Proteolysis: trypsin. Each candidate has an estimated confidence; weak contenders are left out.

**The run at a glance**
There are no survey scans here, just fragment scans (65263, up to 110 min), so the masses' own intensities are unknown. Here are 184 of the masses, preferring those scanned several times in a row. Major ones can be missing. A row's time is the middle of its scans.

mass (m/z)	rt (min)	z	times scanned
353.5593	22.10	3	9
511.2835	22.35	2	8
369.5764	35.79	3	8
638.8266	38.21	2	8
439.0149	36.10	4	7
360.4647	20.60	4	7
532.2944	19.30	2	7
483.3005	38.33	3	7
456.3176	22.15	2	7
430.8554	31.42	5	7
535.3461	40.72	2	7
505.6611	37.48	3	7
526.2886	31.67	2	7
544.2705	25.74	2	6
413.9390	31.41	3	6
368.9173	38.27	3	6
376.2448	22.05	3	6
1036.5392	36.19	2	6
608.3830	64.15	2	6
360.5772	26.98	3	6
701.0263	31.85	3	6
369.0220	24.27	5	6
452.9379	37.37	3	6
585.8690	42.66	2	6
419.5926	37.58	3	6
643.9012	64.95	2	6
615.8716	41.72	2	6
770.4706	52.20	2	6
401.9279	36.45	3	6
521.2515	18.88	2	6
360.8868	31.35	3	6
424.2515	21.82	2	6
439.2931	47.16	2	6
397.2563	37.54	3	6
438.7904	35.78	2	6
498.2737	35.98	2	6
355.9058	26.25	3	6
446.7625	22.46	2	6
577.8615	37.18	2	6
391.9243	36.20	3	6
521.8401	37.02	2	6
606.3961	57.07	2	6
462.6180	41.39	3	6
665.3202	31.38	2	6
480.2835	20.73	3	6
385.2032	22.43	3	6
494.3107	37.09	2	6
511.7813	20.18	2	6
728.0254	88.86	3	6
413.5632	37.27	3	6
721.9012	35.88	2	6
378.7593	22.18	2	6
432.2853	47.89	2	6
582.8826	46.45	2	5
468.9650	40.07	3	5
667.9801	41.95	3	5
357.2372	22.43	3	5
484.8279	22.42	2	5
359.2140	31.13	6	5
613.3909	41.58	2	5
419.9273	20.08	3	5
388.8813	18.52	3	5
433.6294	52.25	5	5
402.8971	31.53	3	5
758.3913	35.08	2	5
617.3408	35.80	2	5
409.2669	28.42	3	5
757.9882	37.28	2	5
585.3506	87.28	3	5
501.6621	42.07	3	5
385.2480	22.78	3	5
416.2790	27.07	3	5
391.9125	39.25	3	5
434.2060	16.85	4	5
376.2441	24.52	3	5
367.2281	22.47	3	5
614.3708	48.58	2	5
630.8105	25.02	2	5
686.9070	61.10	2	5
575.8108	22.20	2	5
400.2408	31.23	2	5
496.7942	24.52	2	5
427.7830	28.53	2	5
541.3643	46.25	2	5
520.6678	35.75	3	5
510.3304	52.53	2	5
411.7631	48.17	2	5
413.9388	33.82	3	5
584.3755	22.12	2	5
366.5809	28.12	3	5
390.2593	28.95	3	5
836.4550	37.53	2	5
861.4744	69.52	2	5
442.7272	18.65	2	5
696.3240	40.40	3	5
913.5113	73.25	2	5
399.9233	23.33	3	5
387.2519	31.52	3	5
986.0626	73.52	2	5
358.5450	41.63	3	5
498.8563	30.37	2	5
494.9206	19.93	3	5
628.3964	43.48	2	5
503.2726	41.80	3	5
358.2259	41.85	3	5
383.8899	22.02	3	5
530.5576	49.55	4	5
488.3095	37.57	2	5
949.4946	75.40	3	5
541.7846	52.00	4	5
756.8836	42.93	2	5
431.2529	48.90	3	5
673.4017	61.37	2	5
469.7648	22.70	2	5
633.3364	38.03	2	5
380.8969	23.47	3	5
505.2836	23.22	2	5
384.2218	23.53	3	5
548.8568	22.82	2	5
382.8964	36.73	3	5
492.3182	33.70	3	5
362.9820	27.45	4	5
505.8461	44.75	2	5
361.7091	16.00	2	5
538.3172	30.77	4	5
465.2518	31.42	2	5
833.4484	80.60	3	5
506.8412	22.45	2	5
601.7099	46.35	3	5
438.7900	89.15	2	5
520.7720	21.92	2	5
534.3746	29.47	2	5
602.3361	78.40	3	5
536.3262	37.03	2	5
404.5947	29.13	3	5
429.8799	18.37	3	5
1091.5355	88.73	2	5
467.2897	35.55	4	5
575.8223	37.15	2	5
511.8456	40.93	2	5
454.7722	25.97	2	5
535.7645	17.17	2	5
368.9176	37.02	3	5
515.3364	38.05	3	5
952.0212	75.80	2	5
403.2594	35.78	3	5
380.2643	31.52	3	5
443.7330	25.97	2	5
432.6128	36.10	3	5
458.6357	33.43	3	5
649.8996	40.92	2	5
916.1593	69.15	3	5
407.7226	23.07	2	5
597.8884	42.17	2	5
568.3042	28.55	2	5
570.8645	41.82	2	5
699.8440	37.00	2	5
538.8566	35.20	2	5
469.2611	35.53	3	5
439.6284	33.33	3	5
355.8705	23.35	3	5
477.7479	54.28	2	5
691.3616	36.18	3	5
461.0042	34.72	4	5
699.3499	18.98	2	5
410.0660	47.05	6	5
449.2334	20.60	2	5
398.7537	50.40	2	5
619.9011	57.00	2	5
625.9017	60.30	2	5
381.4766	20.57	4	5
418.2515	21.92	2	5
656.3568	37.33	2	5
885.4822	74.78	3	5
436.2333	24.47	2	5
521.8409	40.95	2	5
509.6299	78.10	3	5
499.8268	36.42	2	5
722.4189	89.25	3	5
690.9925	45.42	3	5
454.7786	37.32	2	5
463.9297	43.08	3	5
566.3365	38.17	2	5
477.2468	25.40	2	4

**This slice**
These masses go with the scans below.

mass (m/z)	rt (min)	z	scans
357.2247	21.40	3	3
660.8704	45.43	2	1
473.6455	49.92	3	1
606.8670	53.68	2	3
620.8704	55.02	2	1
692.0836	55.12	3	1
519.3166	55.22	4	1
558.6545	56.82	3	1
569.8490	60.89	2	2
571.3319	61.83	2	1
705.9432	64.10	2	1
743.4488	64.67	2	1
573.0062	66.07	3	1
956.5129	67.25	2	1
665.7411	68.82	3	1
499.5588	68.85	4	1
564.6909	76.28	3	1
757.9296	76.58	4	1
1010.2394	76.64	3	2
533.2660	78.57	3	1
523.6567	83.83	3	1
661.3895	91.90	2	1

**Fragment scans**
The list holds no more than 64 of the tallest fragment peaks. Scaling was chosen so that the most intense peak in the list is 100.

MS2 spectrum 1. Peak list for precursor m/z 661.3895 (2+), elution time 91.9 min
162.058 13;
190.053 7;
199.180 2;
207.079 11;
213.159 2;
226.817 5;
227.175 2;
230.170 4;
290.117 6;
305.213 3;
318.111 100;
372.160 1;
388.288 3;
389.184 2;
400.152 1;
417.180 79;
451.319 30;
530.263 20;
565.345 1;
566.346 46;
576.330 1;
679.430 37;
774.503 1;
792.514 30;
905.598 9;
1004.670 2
Peptide candidates: {"[Acetyl]-M[Oxidation]QVILLDK[TMTpro]": 0.99}
Labelled peaks:
mz,ion
451.319,y1
566.346,y2
679.430,y3
792.514,y4
905.598,y5
1004.670,y6
190.053,b1
318.111,b2
417.180,b3
530.263,b4
774.503,y4-H2O
400.152,b3-NH3
162.058,a1
290.117,a2
389.184,a3
199.180,internal IL-CO
213.159,internal VI
227.175,internal IL
305.213,cleaved tag

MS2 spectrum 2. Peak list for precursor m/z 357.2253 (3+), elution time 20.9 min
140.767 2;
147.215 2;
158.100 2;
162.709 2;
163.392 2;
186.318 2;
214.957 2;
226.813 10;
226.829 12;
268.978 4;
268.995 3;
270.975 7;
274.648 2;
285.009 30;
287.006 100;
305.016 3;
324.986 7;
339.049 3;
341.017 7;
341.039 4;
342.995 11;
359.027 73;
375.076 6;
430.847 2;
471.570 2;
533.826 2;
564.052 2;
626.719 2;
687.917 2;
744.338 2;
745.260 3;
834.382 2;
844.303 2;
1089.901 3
Peptide candidates: unknown

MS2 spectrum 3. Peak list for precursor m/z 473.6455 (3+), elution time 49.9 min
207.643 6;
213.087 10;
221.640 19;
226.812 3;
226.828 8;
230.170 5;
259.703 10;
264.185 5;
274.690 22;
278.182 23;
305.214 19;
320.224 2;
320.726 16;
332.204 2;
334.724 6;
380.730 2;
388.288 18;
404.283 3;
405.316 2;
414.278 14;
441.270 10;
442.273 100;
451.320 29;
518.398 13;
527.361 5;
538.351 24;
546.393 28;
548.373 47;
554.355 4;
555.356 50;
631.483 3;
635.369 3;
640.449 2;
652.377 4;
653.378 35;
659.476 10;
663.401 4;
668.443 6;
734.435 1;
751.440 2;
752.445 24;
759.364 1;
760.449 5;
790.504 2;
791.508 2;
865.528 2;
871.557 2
Peptide candidates: {"K[TMTpro]ILPDPK[TMTpro]": 0.70}
Labelled peaks:
mz,ion
451.320,y1
548.373,y2
274.690,y2++
663.401,y3
332.204,y3++
760.449,y4
380.730,y4++
546.393,b2
659.476,b3
871.557,b5
405.316,a1
518.398,a2
631.483,a3
305.214,cleaved tag

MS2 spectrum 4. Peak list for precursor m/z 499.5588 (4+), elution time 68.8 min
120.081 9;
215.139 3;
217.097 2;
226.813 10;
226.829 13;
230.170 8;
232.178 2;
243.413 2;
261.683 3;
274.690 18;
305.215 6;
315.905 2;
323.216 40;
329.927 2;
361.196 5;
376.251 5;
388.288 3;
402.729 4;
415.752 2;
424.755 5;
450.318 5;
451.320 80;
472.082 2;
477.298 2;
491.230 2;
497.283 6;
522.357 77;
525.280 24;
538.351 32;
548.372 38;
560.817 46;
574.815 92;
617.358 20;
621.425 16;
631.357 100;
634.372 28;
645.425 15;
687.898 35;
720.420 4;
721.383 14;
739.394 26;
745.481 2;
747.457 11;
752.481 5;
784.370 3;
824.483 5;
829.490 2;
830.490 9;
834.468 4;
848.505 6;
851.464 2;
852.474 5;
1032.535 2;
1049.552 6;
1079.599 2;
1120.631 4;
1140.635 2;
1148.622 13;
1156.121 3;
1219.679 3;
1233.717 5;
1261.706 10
Peptide candidates: {"[TMTpro]-LDRDTSGVLLVAK[TMTpro]": 0.99}
Labelled peaks:
mz,ion
451.320,y1
522.357,y2
261.683,y2++
621.425,y3
402.729,b4++
1049.552,b7
525.280,b7++
1148.622,b8
574.815,b8++
1261.706,b9
631.357,b9++
687.898,b10++
1032.535,b7-NH3
1120.631,a8
1233.717,a9
305.215,cleaved tag
Likely also present: [TMTpro]-SELITLSK[TMTpro], 3+, precursor 500.32. Ions: y2 538.351, b3 634.372, b4 747.457, y4 752.481, b5 848.505

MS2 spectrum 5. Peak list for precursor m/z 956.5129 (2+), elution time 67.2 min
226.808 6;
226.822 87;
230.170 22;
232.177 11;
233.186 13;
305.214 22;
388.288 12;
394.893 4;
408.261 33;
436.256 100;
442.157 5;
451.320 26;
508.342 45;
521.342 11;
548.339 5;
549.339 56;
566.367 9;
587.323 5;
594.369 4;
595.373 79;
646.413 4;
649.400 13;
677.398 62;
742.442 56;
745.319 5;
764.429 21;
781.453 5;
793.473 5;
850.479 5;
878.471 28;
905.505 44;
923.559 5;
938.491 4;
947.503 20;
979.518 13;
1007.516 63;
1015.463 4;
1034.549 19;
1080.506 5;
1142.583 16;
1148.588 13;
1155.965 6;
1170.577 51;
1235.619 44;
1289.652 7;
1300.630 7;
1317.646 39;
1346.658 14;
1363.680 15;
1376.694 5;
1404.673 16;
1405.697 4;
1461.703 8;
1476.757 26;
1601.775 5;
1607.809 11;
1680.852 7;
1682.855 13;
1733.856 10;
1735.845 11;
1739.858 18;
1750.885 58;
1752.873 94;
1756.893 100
Peptide candidates: {"[TMTpro]-MLQSNEYFSGK[TMTpro]": 0.99}
Labelled peaks:
mz,ion
451.320,y1
508.342,y2
595.373,y3
742.442,y4
905.505,y5
1034.549,y6
1148.588,y7
1235.619,y8
1363.680,y9
1476.757,y10
436.256,b1
549.339,b2
677.398,b3
764.429,b4
878.471,b5
1007.516,b6
1170.577,b7
1317.646,b8
1404.673,b9
1461.703,b10
1346.658,y9-NH3
1300.630,b8-NH3
408.261,a1
521.342,a2
649.400,a3
850.479,a5
979.518,a6
1142.583,a7
1289.652,a8
947.503,parent-H2O++
305.214,cleaved tag

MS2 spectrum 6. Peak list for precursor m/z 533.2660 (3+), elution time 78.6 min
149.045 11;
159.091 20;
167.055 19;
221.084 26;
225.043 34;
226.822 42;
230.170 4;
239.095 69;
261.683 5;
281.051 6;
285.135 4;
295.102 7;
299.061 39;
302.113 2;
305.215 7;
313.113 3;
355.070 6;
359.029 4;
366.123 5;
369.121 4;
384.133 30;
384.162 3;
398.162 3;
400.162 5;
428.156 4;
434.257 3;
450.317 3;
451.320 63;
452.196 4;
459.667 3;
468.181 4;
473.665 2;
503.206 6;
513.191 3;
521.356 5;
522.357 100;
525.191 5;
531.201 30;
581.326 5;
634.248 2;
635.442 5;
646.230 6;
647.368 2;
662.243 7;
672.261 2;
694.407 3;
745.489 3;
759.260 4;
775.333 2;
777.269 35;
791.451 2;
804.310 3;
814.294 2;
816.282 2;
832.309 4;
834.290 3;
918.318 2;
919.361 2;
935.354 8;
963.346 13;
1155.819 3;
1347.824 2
Peptide candidates: {"MDHFMDWLAK[TMTpro]": 0.99}
Labelled peaks:
mz,ion
451.320,y1
522.357,y2
261.683,y2++
635.442,y3
384.133,b3
531.201,b4
662.243,b5
777.269,b6
963.346,b7
366.123,b3-H2O
513.191,b4-H2O
759.260,b6-H2O
503.206,a4
634.248,a5
935.354,a7
285.135,internal HF
302.113,internal DW
400.162,internal DHF
159.091,imm(W)
305.215,cleaved tag

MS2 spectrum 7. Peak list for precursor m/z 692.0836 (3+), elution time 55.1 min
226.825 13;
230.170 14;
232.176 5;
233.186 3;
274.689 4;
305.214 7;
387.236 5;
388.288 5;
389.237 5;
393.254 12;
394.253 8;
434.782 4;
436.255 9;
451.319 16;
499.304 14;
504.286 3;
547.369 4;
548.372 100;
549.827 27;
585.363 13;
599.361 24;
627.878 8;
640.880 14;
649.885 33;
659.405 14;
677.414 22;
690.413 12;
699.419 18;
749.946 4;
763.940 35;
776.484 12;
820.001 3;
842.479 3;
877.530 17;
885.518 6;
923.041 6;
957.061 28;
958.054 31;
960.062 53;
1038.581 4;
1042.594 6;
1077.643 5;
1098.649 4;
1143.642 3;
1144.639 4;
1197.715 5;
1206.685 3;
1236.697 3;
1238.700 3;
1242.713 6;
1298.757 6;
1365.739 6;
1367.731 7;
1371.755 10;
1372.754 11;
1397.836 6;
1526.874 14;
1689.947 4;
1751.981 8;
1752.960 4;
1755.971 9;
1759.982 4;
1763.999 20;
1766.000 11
Peptide candidates: {"[TMTpro]-MK[TMTpro]ETVTVEPK[TMTpro]": 0.99}
Labelled peaks:
mz,ion
451.319,y1
548.372,y2
274.689,y2++
677.414,y3
776.484,y4
877.530,y5
1077.643,y7
1206.685,y8
820.001,y9++
436.255,b1
434.782,b2++
499.304,b3++
1098.649,b4
549.827,b4++
1197.715,b5
599.361,b5++
1298.757,b6
649.885,b6++
1397.836,b7
699.419,b7++
1526.874,b8
763.940,b8++
659.405,y3-H2O
640.880,b6-H2O++
690.413,b7-H2O++
305.214,cleaved tag

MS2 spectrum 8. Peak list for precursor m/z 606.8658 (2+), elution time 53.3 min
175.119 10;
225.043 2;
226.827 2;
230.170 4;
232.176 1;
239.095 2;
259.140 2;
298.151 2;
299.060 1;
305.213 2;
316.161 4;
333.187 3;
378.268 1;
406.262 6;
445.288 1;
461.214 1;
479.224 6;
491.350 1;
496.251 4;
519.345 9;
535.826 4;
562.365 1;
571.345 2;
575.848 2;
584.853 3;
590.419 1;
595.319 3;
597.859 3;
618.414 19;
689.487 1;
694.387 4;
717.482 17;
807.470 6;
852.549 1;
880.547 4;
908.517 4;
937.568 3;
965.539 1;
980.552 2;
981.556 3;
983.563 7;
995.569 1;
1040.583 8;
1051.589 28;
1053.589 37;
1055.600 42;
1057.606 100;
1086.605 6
Peptide candidates: {"[TMTpro]-TIVVYGTR": 0.99}
Labelled peaks:
mz,ion
175.119,y1
333.187,y3
496.251,y4
595.319,y5
694.387,y6
807.470,y7
406.262,b1
519.345,b2
618.414,b3
717.482,b4
880.547,b5
937.568,b6
259.140,y2-NH3
316.161,y3-NH3
479.224,y4-NH3
378.268,a1
491.350,a2
590.419,a3
689.487,a4
852.549,a5
597.859,parent-H2O++
305.213,cleaved tag

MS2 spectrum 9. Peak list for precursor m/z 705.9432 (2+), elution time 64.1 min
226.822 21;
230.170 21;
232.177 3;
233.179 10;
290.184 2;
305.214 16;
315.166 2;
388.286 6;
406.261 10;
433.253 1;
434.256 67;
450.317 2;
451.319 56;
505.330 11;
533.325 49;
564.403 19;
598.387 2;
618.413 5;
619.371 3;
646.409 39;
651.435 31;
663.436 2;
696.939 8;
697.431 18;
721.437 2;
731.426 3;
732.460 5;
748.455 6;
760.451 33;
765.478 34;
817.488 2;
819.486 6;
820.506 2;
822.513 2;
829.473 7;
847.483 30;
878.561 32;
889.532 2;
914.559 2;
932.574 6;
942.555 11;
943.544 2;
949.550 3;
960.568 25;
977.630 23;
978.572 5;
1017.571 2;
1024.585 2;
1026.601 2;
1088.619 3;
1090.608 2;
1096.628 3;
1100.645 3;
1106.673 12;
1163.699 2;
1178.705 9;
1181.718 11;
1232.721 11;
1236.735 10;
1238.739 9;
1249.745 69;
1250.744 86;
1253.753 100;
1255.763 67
Peptide candidates: {"[TMTpro]-EVLNSLK[TMTpro]": 0.99}
Labelled peaks:
mz,ion
451.319,y1
564.403,y2
651.435,y3
765.478,y4
878.561,y5
977.630,y6
434.256,b1
533.325,b2
646.409,b3
760.451,b4
847.483,b5
960.568,b6
748.455,y4-NH3
829.473,b5-H2O
942.555,b6-H2O
943.544,b6-NH3
406.261,a1
505.330,a2
618.413,a3
732.460,a4
819.486,a5
932.574,a6
696.939,parent-H2O++
697.431,parent-NH3++
315.166,internal LNS
305.214,cleaved tag

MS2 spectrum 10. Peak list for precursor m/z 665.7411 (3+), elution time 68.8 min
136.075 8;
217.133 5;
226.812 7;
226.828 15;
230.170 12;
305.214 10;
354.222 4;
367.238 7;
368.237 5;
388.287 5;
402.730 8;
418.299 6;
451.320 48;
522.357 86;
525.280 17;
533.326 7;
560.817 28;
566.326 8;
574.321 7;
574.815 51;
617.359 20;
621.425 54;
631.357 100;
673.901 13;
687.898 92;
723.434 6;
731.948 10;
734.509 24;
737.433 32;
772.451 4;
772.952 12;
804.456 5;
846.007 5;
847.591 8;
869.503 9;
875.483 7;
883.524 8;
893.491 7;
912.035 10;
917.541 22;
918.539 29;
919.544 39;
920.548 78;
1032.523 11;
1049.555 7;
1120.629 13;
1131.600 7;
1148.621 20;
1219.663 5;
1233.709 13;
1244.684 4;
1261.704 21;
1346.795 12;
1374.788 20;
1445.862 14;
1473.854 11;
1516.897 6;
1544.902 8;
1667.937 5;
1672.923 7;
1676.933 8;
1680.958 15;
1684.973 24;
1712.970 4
The same neutral mass as scan 4, in a different charge state and at about the same time. The peaks in common include that scan's b8, b8++, b9, b9++, b10++, y1, y2 and y3.
Peptide candidates: {"[TMTpro]-LDRDTSGVLLVAK[TMTpro]": 0.99}
Labelled peaks:
mz,ion
451.320,y1
522.357,y2
621.425,y3
734.509,y4
847.591,y5
731.948,y11++
418.299,b1
533.326,b2
804.456,b4
402.730,b4++
1049.555,b7
525.280,b7++
1148.621,b8
574.815,b8++
1261.704,b9
631.357,b9++
1374.788,b10
687.898,b10++
1473.854,b11
737.433,b11++
1544.902,b12
772.952,b12++
1445.862,y11-NH3
723.434,y11-NH3++
1032.523,b7-NH3
1131.600,b8-NH3
1244.684,b9-NH3
1120.629,a8
1233.709,a9
1346.795,a10
1516.897,a12
305.214,cleaved tag

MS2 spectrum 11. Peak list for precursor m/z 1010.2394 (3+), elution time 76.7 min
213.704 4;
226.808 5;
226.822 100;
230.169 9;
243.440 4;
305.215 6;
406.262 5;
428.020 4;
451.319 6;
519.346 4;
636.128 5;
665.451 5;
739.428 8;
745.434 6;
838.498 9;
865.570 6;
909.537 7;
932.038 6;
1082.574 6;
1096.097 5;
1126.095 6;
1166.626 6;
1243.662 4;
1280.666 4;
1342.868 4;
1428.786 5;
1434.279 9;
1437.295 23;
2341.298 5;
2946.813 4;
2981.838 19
Peptide candidates: {"[TMTpro]-TLGYVAQEGESEK[TMTpro]YSLTLK[TMTpro]": 0.99}
Labelled peaks:
mz,ion
451.319,y1
665.451,y3
865.570,y5
932.038,y11++
406.262,b1
519.346,b2
739.428,b4
838.498,b5
909.537,b6
1082.574,b14++
1126.095,b15++
305.215,cleaved tag

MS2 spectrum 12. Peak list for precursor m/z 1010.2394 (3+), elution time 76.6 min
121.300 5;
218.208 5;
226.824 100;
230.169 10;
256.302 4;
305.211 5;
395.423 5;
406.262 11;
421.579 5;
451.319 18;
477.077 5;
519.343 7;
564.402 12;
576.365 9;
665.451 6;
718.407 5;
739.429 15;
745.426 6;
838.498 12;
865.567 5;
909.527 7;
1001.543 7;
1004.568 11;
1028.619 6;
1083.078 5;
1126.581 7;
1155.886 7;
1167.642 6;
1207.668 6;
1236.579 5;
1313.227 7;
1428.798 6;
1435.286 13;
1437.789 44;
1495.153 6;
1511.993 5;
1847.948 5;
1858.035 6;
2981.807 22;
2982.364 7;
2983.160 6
Same precursor as scan 11 and at about the same time. Recurring here: scan 11's b1, b2, b4, b5, b6, y1, y3 and y5.
Peptide candidates: {"[TMTpro]-TLGYVAQEGESEK[TMTpro]YSLTLK[TMTpro]": 0.99}
Labelled peaks:
mz,ion
451.319,y1
564.402,y2
665.451,y3
865.567,y5
1028.619,y6
406.262,b1
519.343,b2
576.365,b3
739.429,b4
838.498,b5
909.527,b6
1004.568,parent-NH3+++
305.211,cleaved tag

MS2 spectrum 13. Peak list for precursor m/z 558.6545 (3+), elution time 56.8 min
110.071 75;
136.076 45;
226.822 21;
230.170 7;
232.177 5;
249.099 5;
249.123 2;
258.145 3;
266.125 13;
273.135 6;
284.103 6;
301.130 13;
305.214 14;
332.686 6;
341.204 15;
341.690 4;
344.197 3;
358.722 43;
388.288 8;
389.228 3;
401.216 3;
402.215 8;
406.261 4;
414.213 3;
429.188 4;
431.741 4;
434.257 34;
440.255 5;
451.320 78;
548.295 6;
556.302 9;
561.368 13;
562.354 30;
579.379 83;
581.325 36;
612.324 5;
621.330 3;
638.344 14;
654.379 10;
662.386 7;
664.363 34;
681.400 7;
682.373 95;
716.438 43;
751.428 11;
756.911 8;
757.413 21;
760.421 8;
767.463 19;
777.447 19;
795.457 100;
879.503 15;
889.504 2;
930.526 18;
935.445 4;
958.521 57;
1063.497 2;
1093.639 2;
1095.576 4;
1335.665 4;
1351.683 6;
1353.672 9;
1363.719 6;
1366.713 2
Peptide candidates: {"[TMTpro]-EFTLYHQK[TMTpro]": 0.99}
Labelled peaks:
mz,ion
451.320,y1
579.379,y2
716.438,y3
358.722,y3++
879.503,y4
440.255,y4++
1093.639,y6
434.257,b1
581.325,b2
682.373,b3
795.457,b4
958.521,b5
1095.576,b6
548.295,b6++
612.324,b7++
561.368,y2-H2O
562.354,y2-NH3
431.741,y4-NH3++
664.363,b3-H2O
777.447,b4-H2O
406.261,a1
654.379,a3
767.463,a4
930.526,a5
249.123,internal FT
266.125,internal HQ
273.135,internal YH-CO
301.130,internal YH
414.213,internal LYH
429.188,internal YHQ
110.071,imm(H)
136.076,imm(Y)
305.214,cleaved tag

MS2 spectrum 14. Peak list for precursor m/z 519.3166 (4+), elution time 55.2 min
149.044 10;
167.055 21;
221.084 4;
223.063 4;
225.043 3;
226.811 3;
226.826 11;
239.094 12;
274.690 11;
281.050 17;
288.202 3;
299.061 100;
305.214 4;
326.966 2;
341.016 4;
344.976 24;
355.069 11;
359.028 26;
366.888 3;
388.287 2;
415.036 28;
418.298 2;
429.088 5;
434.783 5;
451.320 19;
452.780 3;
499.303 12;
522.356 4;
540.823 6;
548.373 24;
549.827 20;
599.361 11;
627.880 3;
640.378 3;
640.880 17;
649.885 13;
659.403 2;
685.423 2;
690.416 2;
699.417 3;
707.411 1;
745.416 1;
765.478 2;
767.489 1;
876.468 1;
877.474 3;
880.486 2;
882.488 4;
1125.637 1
The same neutral mass as scan 7, in a different charge state and at about the same time. The peaks in common include scan 7's b3++, b4++, b5++, b6++, b7++, y1, y2 and y2++.
Peptide candidates: {"[TMTpro]-MK[TMTpro]ETVTVEPK[TMTpro]": 0.99}
Labelled peaks:
mz,ion
451.320,y1
548.373,y2
274.690,y2++
434.783,b2++
499.303,b3++
549.827,b4++
599.361,b5++
649.885,b6++
699.417,b7++
659.403,y3-H2O
540.823,b4-H2O++
640.880,b6-H2O++
690.416,b7-H2O++
305.214,cleaved tag

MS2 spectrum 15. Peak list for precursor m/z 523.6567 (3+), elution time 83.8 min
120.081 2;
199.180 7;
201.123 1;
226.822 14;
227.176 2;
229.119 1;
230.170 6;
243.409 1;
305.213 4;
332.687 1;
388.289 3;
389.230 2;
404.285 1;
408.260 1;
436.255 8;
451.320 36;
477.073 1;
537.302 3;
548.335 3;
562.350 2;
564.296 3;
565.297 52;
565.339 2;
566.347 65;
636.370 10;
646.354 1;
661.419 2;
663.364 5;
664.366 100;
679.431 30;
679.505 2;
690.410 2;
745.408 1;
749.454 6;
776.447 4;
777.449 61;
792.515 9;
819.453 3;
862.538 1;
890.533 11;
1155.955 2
Against scan 1, the neutral mass is about 247.18 Da heavier. Recurring here: that scan's y1, y2, y3 and y4. Moved by the same mass: scan 1's b2 to 565.297, b3 to 664.366, b4 to 777.449.
Peptide candidates: {"[TMTpro]-MQ[Deamidated]VILLDK[TMTpro]": 0.99}
Labelled peaks:
mz,ion
451.320,y1
566.347,y2
679.431,y3
792.515,y4
436.255,b1
565.297,b2
664.366,b3
777.449,b4
890.533,b5
548.335,y2-H2O
661.419,y3-H2O
646.354,b3-H2O
408.260,a1
537.302,a2
636.370,a3
749.454,a4
862.538,a5
199.180,internal IL-CO
201.123,internal Q[Deamidated]V-CO
227.176,internal IL
229.119,internal Q[Deamidated]V
305.213,cleaved tag

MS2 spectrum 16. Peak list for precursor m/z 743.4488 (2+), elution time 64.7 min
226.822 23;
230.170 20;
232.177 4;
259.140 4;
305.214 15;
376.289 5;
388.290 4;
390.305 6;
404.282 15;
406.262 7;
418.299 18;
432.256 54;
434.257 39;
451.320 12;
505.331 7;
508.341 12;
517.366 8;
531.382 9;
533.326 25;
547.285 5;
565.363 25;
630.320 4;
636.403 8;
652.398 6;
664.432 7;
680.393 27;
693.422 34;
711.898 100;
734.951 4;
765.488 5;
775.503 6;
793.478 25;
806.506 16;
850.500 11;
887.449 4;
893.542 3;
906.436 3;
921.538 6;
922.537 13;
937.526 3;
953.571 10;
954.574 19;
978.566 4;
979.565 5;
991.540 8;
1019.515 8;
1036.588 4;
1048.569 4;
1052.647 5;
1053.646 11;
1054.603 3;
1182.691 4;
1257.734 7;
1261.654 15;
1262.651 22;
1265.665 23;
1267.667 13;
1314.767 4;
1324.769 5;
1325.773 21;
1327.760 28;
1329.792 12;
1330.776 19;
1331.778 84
Peptide candidates: {"[TMTpro]-EVFLGAGGK[TMTpro]": 0.99}
Labelled peaks:
mz,ion
451.320,y1
508.341,y2
565.363,y3
636.403,y4
693.422,y5
806.506,y6
953.571,y7
1052.647,y8
434.257,b1
533.326,b2
680.393,b3
793.478,b4
850.500,b5
921.538,b6
978.566,b7
406.262,a1
505.331,a2
652.398,a3
765.488,a4
893.542,a6
305.214,cleaved tag

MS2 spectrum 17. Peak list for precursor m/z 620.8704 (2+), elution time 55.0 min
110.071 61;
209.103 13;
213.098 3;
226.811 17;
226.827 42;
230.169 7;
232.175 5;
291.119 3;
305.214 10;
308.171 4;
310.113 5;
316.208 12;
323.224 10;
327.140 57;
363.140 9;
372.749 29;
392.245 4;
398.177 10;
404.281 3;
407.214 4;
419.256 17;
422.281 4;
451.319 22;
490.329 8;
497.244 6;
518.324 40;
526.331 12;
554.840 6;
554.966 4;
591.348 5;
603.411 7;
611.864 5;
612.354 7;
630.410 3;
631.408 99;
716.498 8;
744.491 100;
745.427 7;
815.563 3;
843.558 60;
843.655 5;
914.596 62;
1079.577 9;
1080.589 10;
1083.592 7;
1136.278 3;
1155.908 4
Peptide candidates: {"[TMTpro]-NVLIVAHGN": 0.99}
Labelled peaks:
mz,ion
327.140,y3
398.177,y4
497.244,y5
419.256,b1
518.324,b2
631.408,b3
744.491,b4
843.558,b5
914.596,b6
526.331,b7++
554.840,b8++
310.113,y3-NH3
490.329,a2
603.411,a3
716.498,a4
815.563,a5
611.864,parent-H2O++
612.354,parent-NH3++
209.103,internal AH
308.171,internal VAH
110.071,imm(H)
305.214,cleaved tag

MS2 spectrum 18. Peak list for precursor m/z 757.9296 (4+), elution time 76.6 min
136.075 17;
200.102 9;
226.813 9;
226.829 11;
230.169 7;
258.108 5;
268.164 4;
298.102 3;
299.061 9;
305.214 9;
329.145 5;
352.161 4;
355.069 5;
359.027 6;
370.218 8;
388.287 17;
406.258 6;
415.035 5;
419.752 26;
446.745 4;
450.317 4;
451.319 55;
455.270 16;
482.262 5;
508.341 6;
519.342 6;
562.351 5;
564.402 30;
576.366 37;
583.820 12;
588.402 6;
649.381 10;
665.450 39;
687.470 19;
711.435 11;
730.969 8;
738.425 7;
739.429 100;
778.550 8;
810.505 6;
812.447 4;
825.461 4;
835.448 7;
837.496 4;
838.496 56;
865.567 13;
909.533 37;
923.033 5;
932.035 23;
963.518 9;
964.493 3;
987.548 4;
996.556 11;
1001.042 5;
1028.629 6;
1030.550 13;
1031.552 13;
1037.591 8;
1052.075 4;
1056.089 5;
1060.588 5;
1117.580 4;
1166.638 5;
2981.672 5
Same neutral mass as scan 11, at another charge and at about the same time. Recurring here: scan 11's b2, b4, b5, b6, y1, y3, y5 and y11++.
Peptide candidates: {"[TMTpro]-TLGYVAQEGESEK[TMTpro]YSLTLK[TMTpro]": 0.99}
Labelled peaks:
mz,ion
451.319,y1
564.402,y2
665.450,y3
865.567,y5
1028.629,y6
730.969,y7++
932.035,y11++
996.556,y12++
1060.588,y13++
406.258,b1
519.342,b2
576.366,b3
739.429,b4
838.496,b5
909.533,b6
1037.591,b7
1166.638,b8
1001.042,b13++
923.033,y11-H2O++
987.548,y12-H2O++
1052.075,y13-NH3++
1117.580,b15-NH3++
711.435,a4
810.505,a5
200.102,internal AQ
258.108,internal QE
329.145,internal AQE
562.351,internal EK[TMTpro]
649.381,internal SEK[TMTpro]
812.447,internal SEK[TMTpro]Y
136.075,imm(Y)
305.214,cleaved tag

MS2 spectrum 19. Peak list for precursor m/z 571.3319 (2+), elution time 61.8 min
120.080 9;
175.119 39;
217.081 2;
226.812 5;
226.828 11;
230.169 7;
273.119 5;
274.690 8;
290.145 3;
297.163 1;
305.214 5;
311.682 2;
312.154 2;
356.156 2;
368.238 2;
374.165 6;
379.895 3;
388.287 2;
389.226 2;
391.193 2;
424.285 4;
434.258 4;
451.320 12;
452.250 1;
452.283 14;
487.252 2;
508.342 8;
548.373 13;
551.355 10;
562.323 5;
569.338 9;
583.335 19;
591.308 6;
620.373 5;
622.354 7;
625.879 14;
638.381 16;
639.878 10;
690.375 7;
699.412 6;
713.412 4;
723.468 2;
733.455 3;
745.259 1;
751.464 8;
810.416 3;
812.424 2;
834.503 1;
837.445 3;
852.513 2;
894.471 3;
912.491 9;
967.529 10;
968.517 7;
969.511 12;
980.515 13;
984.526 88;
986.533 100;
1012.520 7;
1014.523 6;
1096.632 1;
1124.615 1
Peptide candidates: {"[TMTpro]-FVSLTDR": 0.99}
Labelled peaks:
mz,ion
175.119,y1
290.145,y2
391.193,y3
591.308,y5
690.375,y6
452.283,b1
551.355,b2
638.381,b3
751.464,b4
852.513,b5
273.119,y2-NH3
374.165,y3-NH3
487.252,y4-NH3
620.373,b3-H2O
733.455,b4-H2O
834.503,b5-H2O
424.285,a1
723.468,a4
562.323,parent-H2O++
120.080,imm(F)
305.214,cleaved tag

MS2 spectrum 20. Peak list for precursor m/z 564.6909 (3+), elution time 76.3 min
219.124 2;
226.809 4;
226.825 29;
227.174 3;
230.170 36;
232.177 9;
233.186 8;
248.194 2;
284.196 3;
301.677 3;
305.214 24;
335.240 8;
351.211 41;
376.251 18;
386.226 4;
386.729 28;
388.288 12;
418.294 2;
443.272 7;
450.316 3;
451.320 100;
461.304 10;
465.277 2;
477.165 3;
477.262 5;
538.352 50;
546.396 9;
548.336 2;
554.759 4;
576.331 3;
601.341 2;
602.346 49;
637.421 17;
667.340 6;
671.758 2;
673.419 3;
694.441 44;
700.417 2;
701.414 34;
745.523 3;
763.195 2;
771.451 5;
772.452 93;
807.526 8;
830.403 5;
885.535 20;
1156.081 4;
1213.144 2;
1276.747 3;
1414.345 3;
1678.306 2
Peptide candidates: {"[TMTpro]-APEVAILGVSK[TMTpro]": 0.99}
Labelled peaks:
mz,ion
451.320,y1
538.352,y2
637.421,y3
694.441,y4
807.526,y5
376.251,b1
602.346,b3
701.414,b4
772.452,b5
885.535,b6
673.419,a4
227.174,internal IL
284.196,internal VAI
305.214,cleaved tag

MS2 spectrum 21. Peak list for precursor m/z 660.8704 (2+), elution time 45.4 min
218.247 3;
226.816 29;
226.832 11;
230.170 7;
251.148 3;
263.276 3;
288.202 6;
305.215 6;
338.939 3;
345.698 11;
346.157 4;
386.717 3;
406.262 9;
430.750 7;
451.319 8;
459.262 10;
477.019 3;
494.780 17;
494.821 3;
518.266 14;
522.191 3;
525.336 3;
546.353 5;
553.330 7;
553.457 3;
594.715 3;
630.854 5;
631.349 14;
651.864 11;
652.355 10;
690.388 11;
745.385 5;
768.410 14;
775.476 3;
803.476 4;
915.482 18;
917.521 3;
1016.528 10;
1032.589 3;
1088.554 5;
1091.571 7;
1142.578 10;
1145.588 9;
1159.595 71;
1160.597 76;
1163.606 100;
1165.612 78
Peptide candidates: {"[TMTpro]-TFHLGGAASR": 0.50, "[TMTpro]-TFHIGGAASR": 0.50}
I/L variants: identical fragment masses.
Labelled peaks (first sequence):
mz,ion
518.266,y6
631.349,y7
768.410,y8
915.482,y9
406.262,b1
553.330,b2
690.388,b3
803.476,b4
430.750,b5++
917.521,b6
459.262,b6++
494.780,b7++
525.336,a2
775.476,a4
651.864,parent-H2O++
652.355,parent-NH3++
305.215,cleaved tag

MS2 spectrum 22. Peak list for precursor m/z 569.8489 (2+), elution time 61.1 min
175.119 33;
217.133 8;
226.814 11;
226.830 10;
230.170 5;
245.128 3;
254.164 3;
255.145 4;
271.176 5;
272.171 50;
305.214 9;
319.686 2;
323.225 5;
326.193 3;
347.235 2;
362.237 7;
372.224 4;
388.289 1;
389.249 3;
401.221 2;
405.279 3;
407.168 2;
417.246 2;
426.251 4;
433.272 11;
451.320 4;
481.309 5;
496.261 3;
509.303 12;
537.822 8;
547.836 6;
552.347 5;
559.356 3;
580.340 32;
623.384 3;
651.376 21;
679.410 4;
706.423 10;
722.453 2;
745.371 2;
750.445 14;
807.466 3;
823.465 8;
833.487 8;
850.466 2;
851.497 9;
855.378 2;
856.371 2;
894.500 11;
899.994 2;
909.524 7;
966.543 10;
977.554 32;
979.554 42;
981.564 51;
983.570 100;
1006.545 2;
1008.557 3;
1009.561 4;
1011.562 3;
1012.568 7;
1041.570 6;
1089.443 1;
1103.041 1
Peptide candidates: {"[TMTpro]-QFAVTLR": 0.98}
Labelled peaks:
mz,ion
175.119,y1
389.249,y3
559.356,y5
706.423,y6
433.272,b1
580.340,b2
651.376,b3
750.445,b4
851.497,b5
271.176,y2-NH3
372.224,y3-NH3
833.487,b5-H2O
405.279,a1
552.347,a2
623.384,a3
722.453,a4
305.214,cleaved tag

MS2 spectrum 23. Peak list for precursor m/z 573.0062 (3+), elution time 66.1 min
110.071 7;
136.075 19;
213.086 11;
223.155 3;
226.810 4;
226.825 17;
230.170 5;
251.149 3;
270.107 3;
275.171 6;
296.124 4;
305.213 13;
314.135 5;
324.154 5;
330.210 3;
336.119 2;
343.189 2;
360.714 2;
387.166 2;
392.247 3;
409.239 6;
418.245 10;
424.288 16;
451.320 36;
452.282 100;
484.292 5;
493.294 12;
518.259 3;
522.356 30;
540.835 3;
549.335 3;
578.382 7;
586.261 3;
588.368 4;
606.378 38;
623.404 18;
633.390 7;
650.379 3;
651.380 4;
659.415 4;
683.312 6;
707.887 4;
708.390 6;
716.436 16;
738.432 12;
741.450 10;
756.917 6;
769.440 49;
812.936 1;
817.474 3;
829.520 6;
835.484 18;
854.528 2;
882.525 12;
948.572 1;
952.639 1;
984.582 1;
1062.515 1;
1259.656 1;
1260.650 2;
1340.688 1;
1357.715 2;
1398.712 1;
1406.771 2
Peptide candidates: {"[TMTpro]-STLYLPDTAK[TMTpro]": 0.99}
Labelled peaks:
mz,ion
451.320,y1
522.356,y2
623.404,y3
738.432,y4
835.484,y5
418.245,y5++
948.572,y6
392.247,b1
493.294,b2
606.378,b3
769.440,b4
882.525,b5
360.714,y4-H2O++
817.474,y5-H2O
409.239,y5-H2O++
588.368,b3-H2O
578.382,a3
741.450,a4
854.528,a5
213.086,internal PD
296.124,internal PDT-H2O
314.135,internal PDT
136.075,imm(Y)
305.213,cleaved tag

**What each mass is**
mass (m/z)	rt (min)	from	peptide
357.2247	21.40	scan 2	no label
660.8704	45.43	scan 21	[TMTpro]-TFHLGGAASR (I or L uncertain)
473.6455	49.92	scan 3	K[TMTpro]ILPDPK[TMTpro] (uncertain)
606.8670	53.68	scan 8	[TMTpro]-TIVVYGTR
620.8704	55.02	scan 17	[TMTpro]-NVLIVAHGN
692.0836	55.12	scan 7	[TMTpro]-MK[TMTpro]ETVTVEPK[TMTpro]
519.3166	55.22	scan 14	[TMTpro]-MK[TMTpro]ETVTVEPK[TMTpro]
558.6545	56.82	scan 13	[TMTpro]-EFTLYHQK[TMTpro]
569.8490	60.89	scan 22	[TMTpro]-QFAVTLR
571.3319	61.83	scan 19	[TMTpro]-FVSLTDR
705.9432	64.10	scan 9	[TMTpro]-EVLNSLK[TMTpro]
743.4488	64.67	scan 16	[TMTpro]-EVFLGAGGK[TMTpro]
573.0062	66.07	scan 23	[TMTpro]-STLYLPDTAK[TMTpro]
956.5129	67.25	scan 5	[TMTpro]-MLQSNEYFSGK[TMTpro]
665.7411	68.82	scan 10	[TMTpro]-LDRDTSGVLLVAK[TMTpro]
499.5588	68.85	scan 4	[TMTpro]-LDRDTSGVLLVAK[TMTpro]
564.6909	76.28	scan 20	[TMTpro]-APEVAILGVSK[TMTpro]
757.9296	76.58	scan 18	[TMTpro]-TLGYVAQEGESEK[TMTpro]YSLTLK[TMTpro]
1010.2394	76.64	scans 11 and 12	[TMTpro]-TLGYVAQEGESEK[TMTpro]YSLTLK[TMTpro]
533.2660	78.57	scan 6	MDHFMDWLAK[TMTpro]
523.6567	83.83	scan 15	[TMTpro]-MQ[Deamidated]VILLDK[TMTpro]
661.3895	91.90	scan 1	[Acetyl]-M[Oxidation]QVILLDK[TMTpro]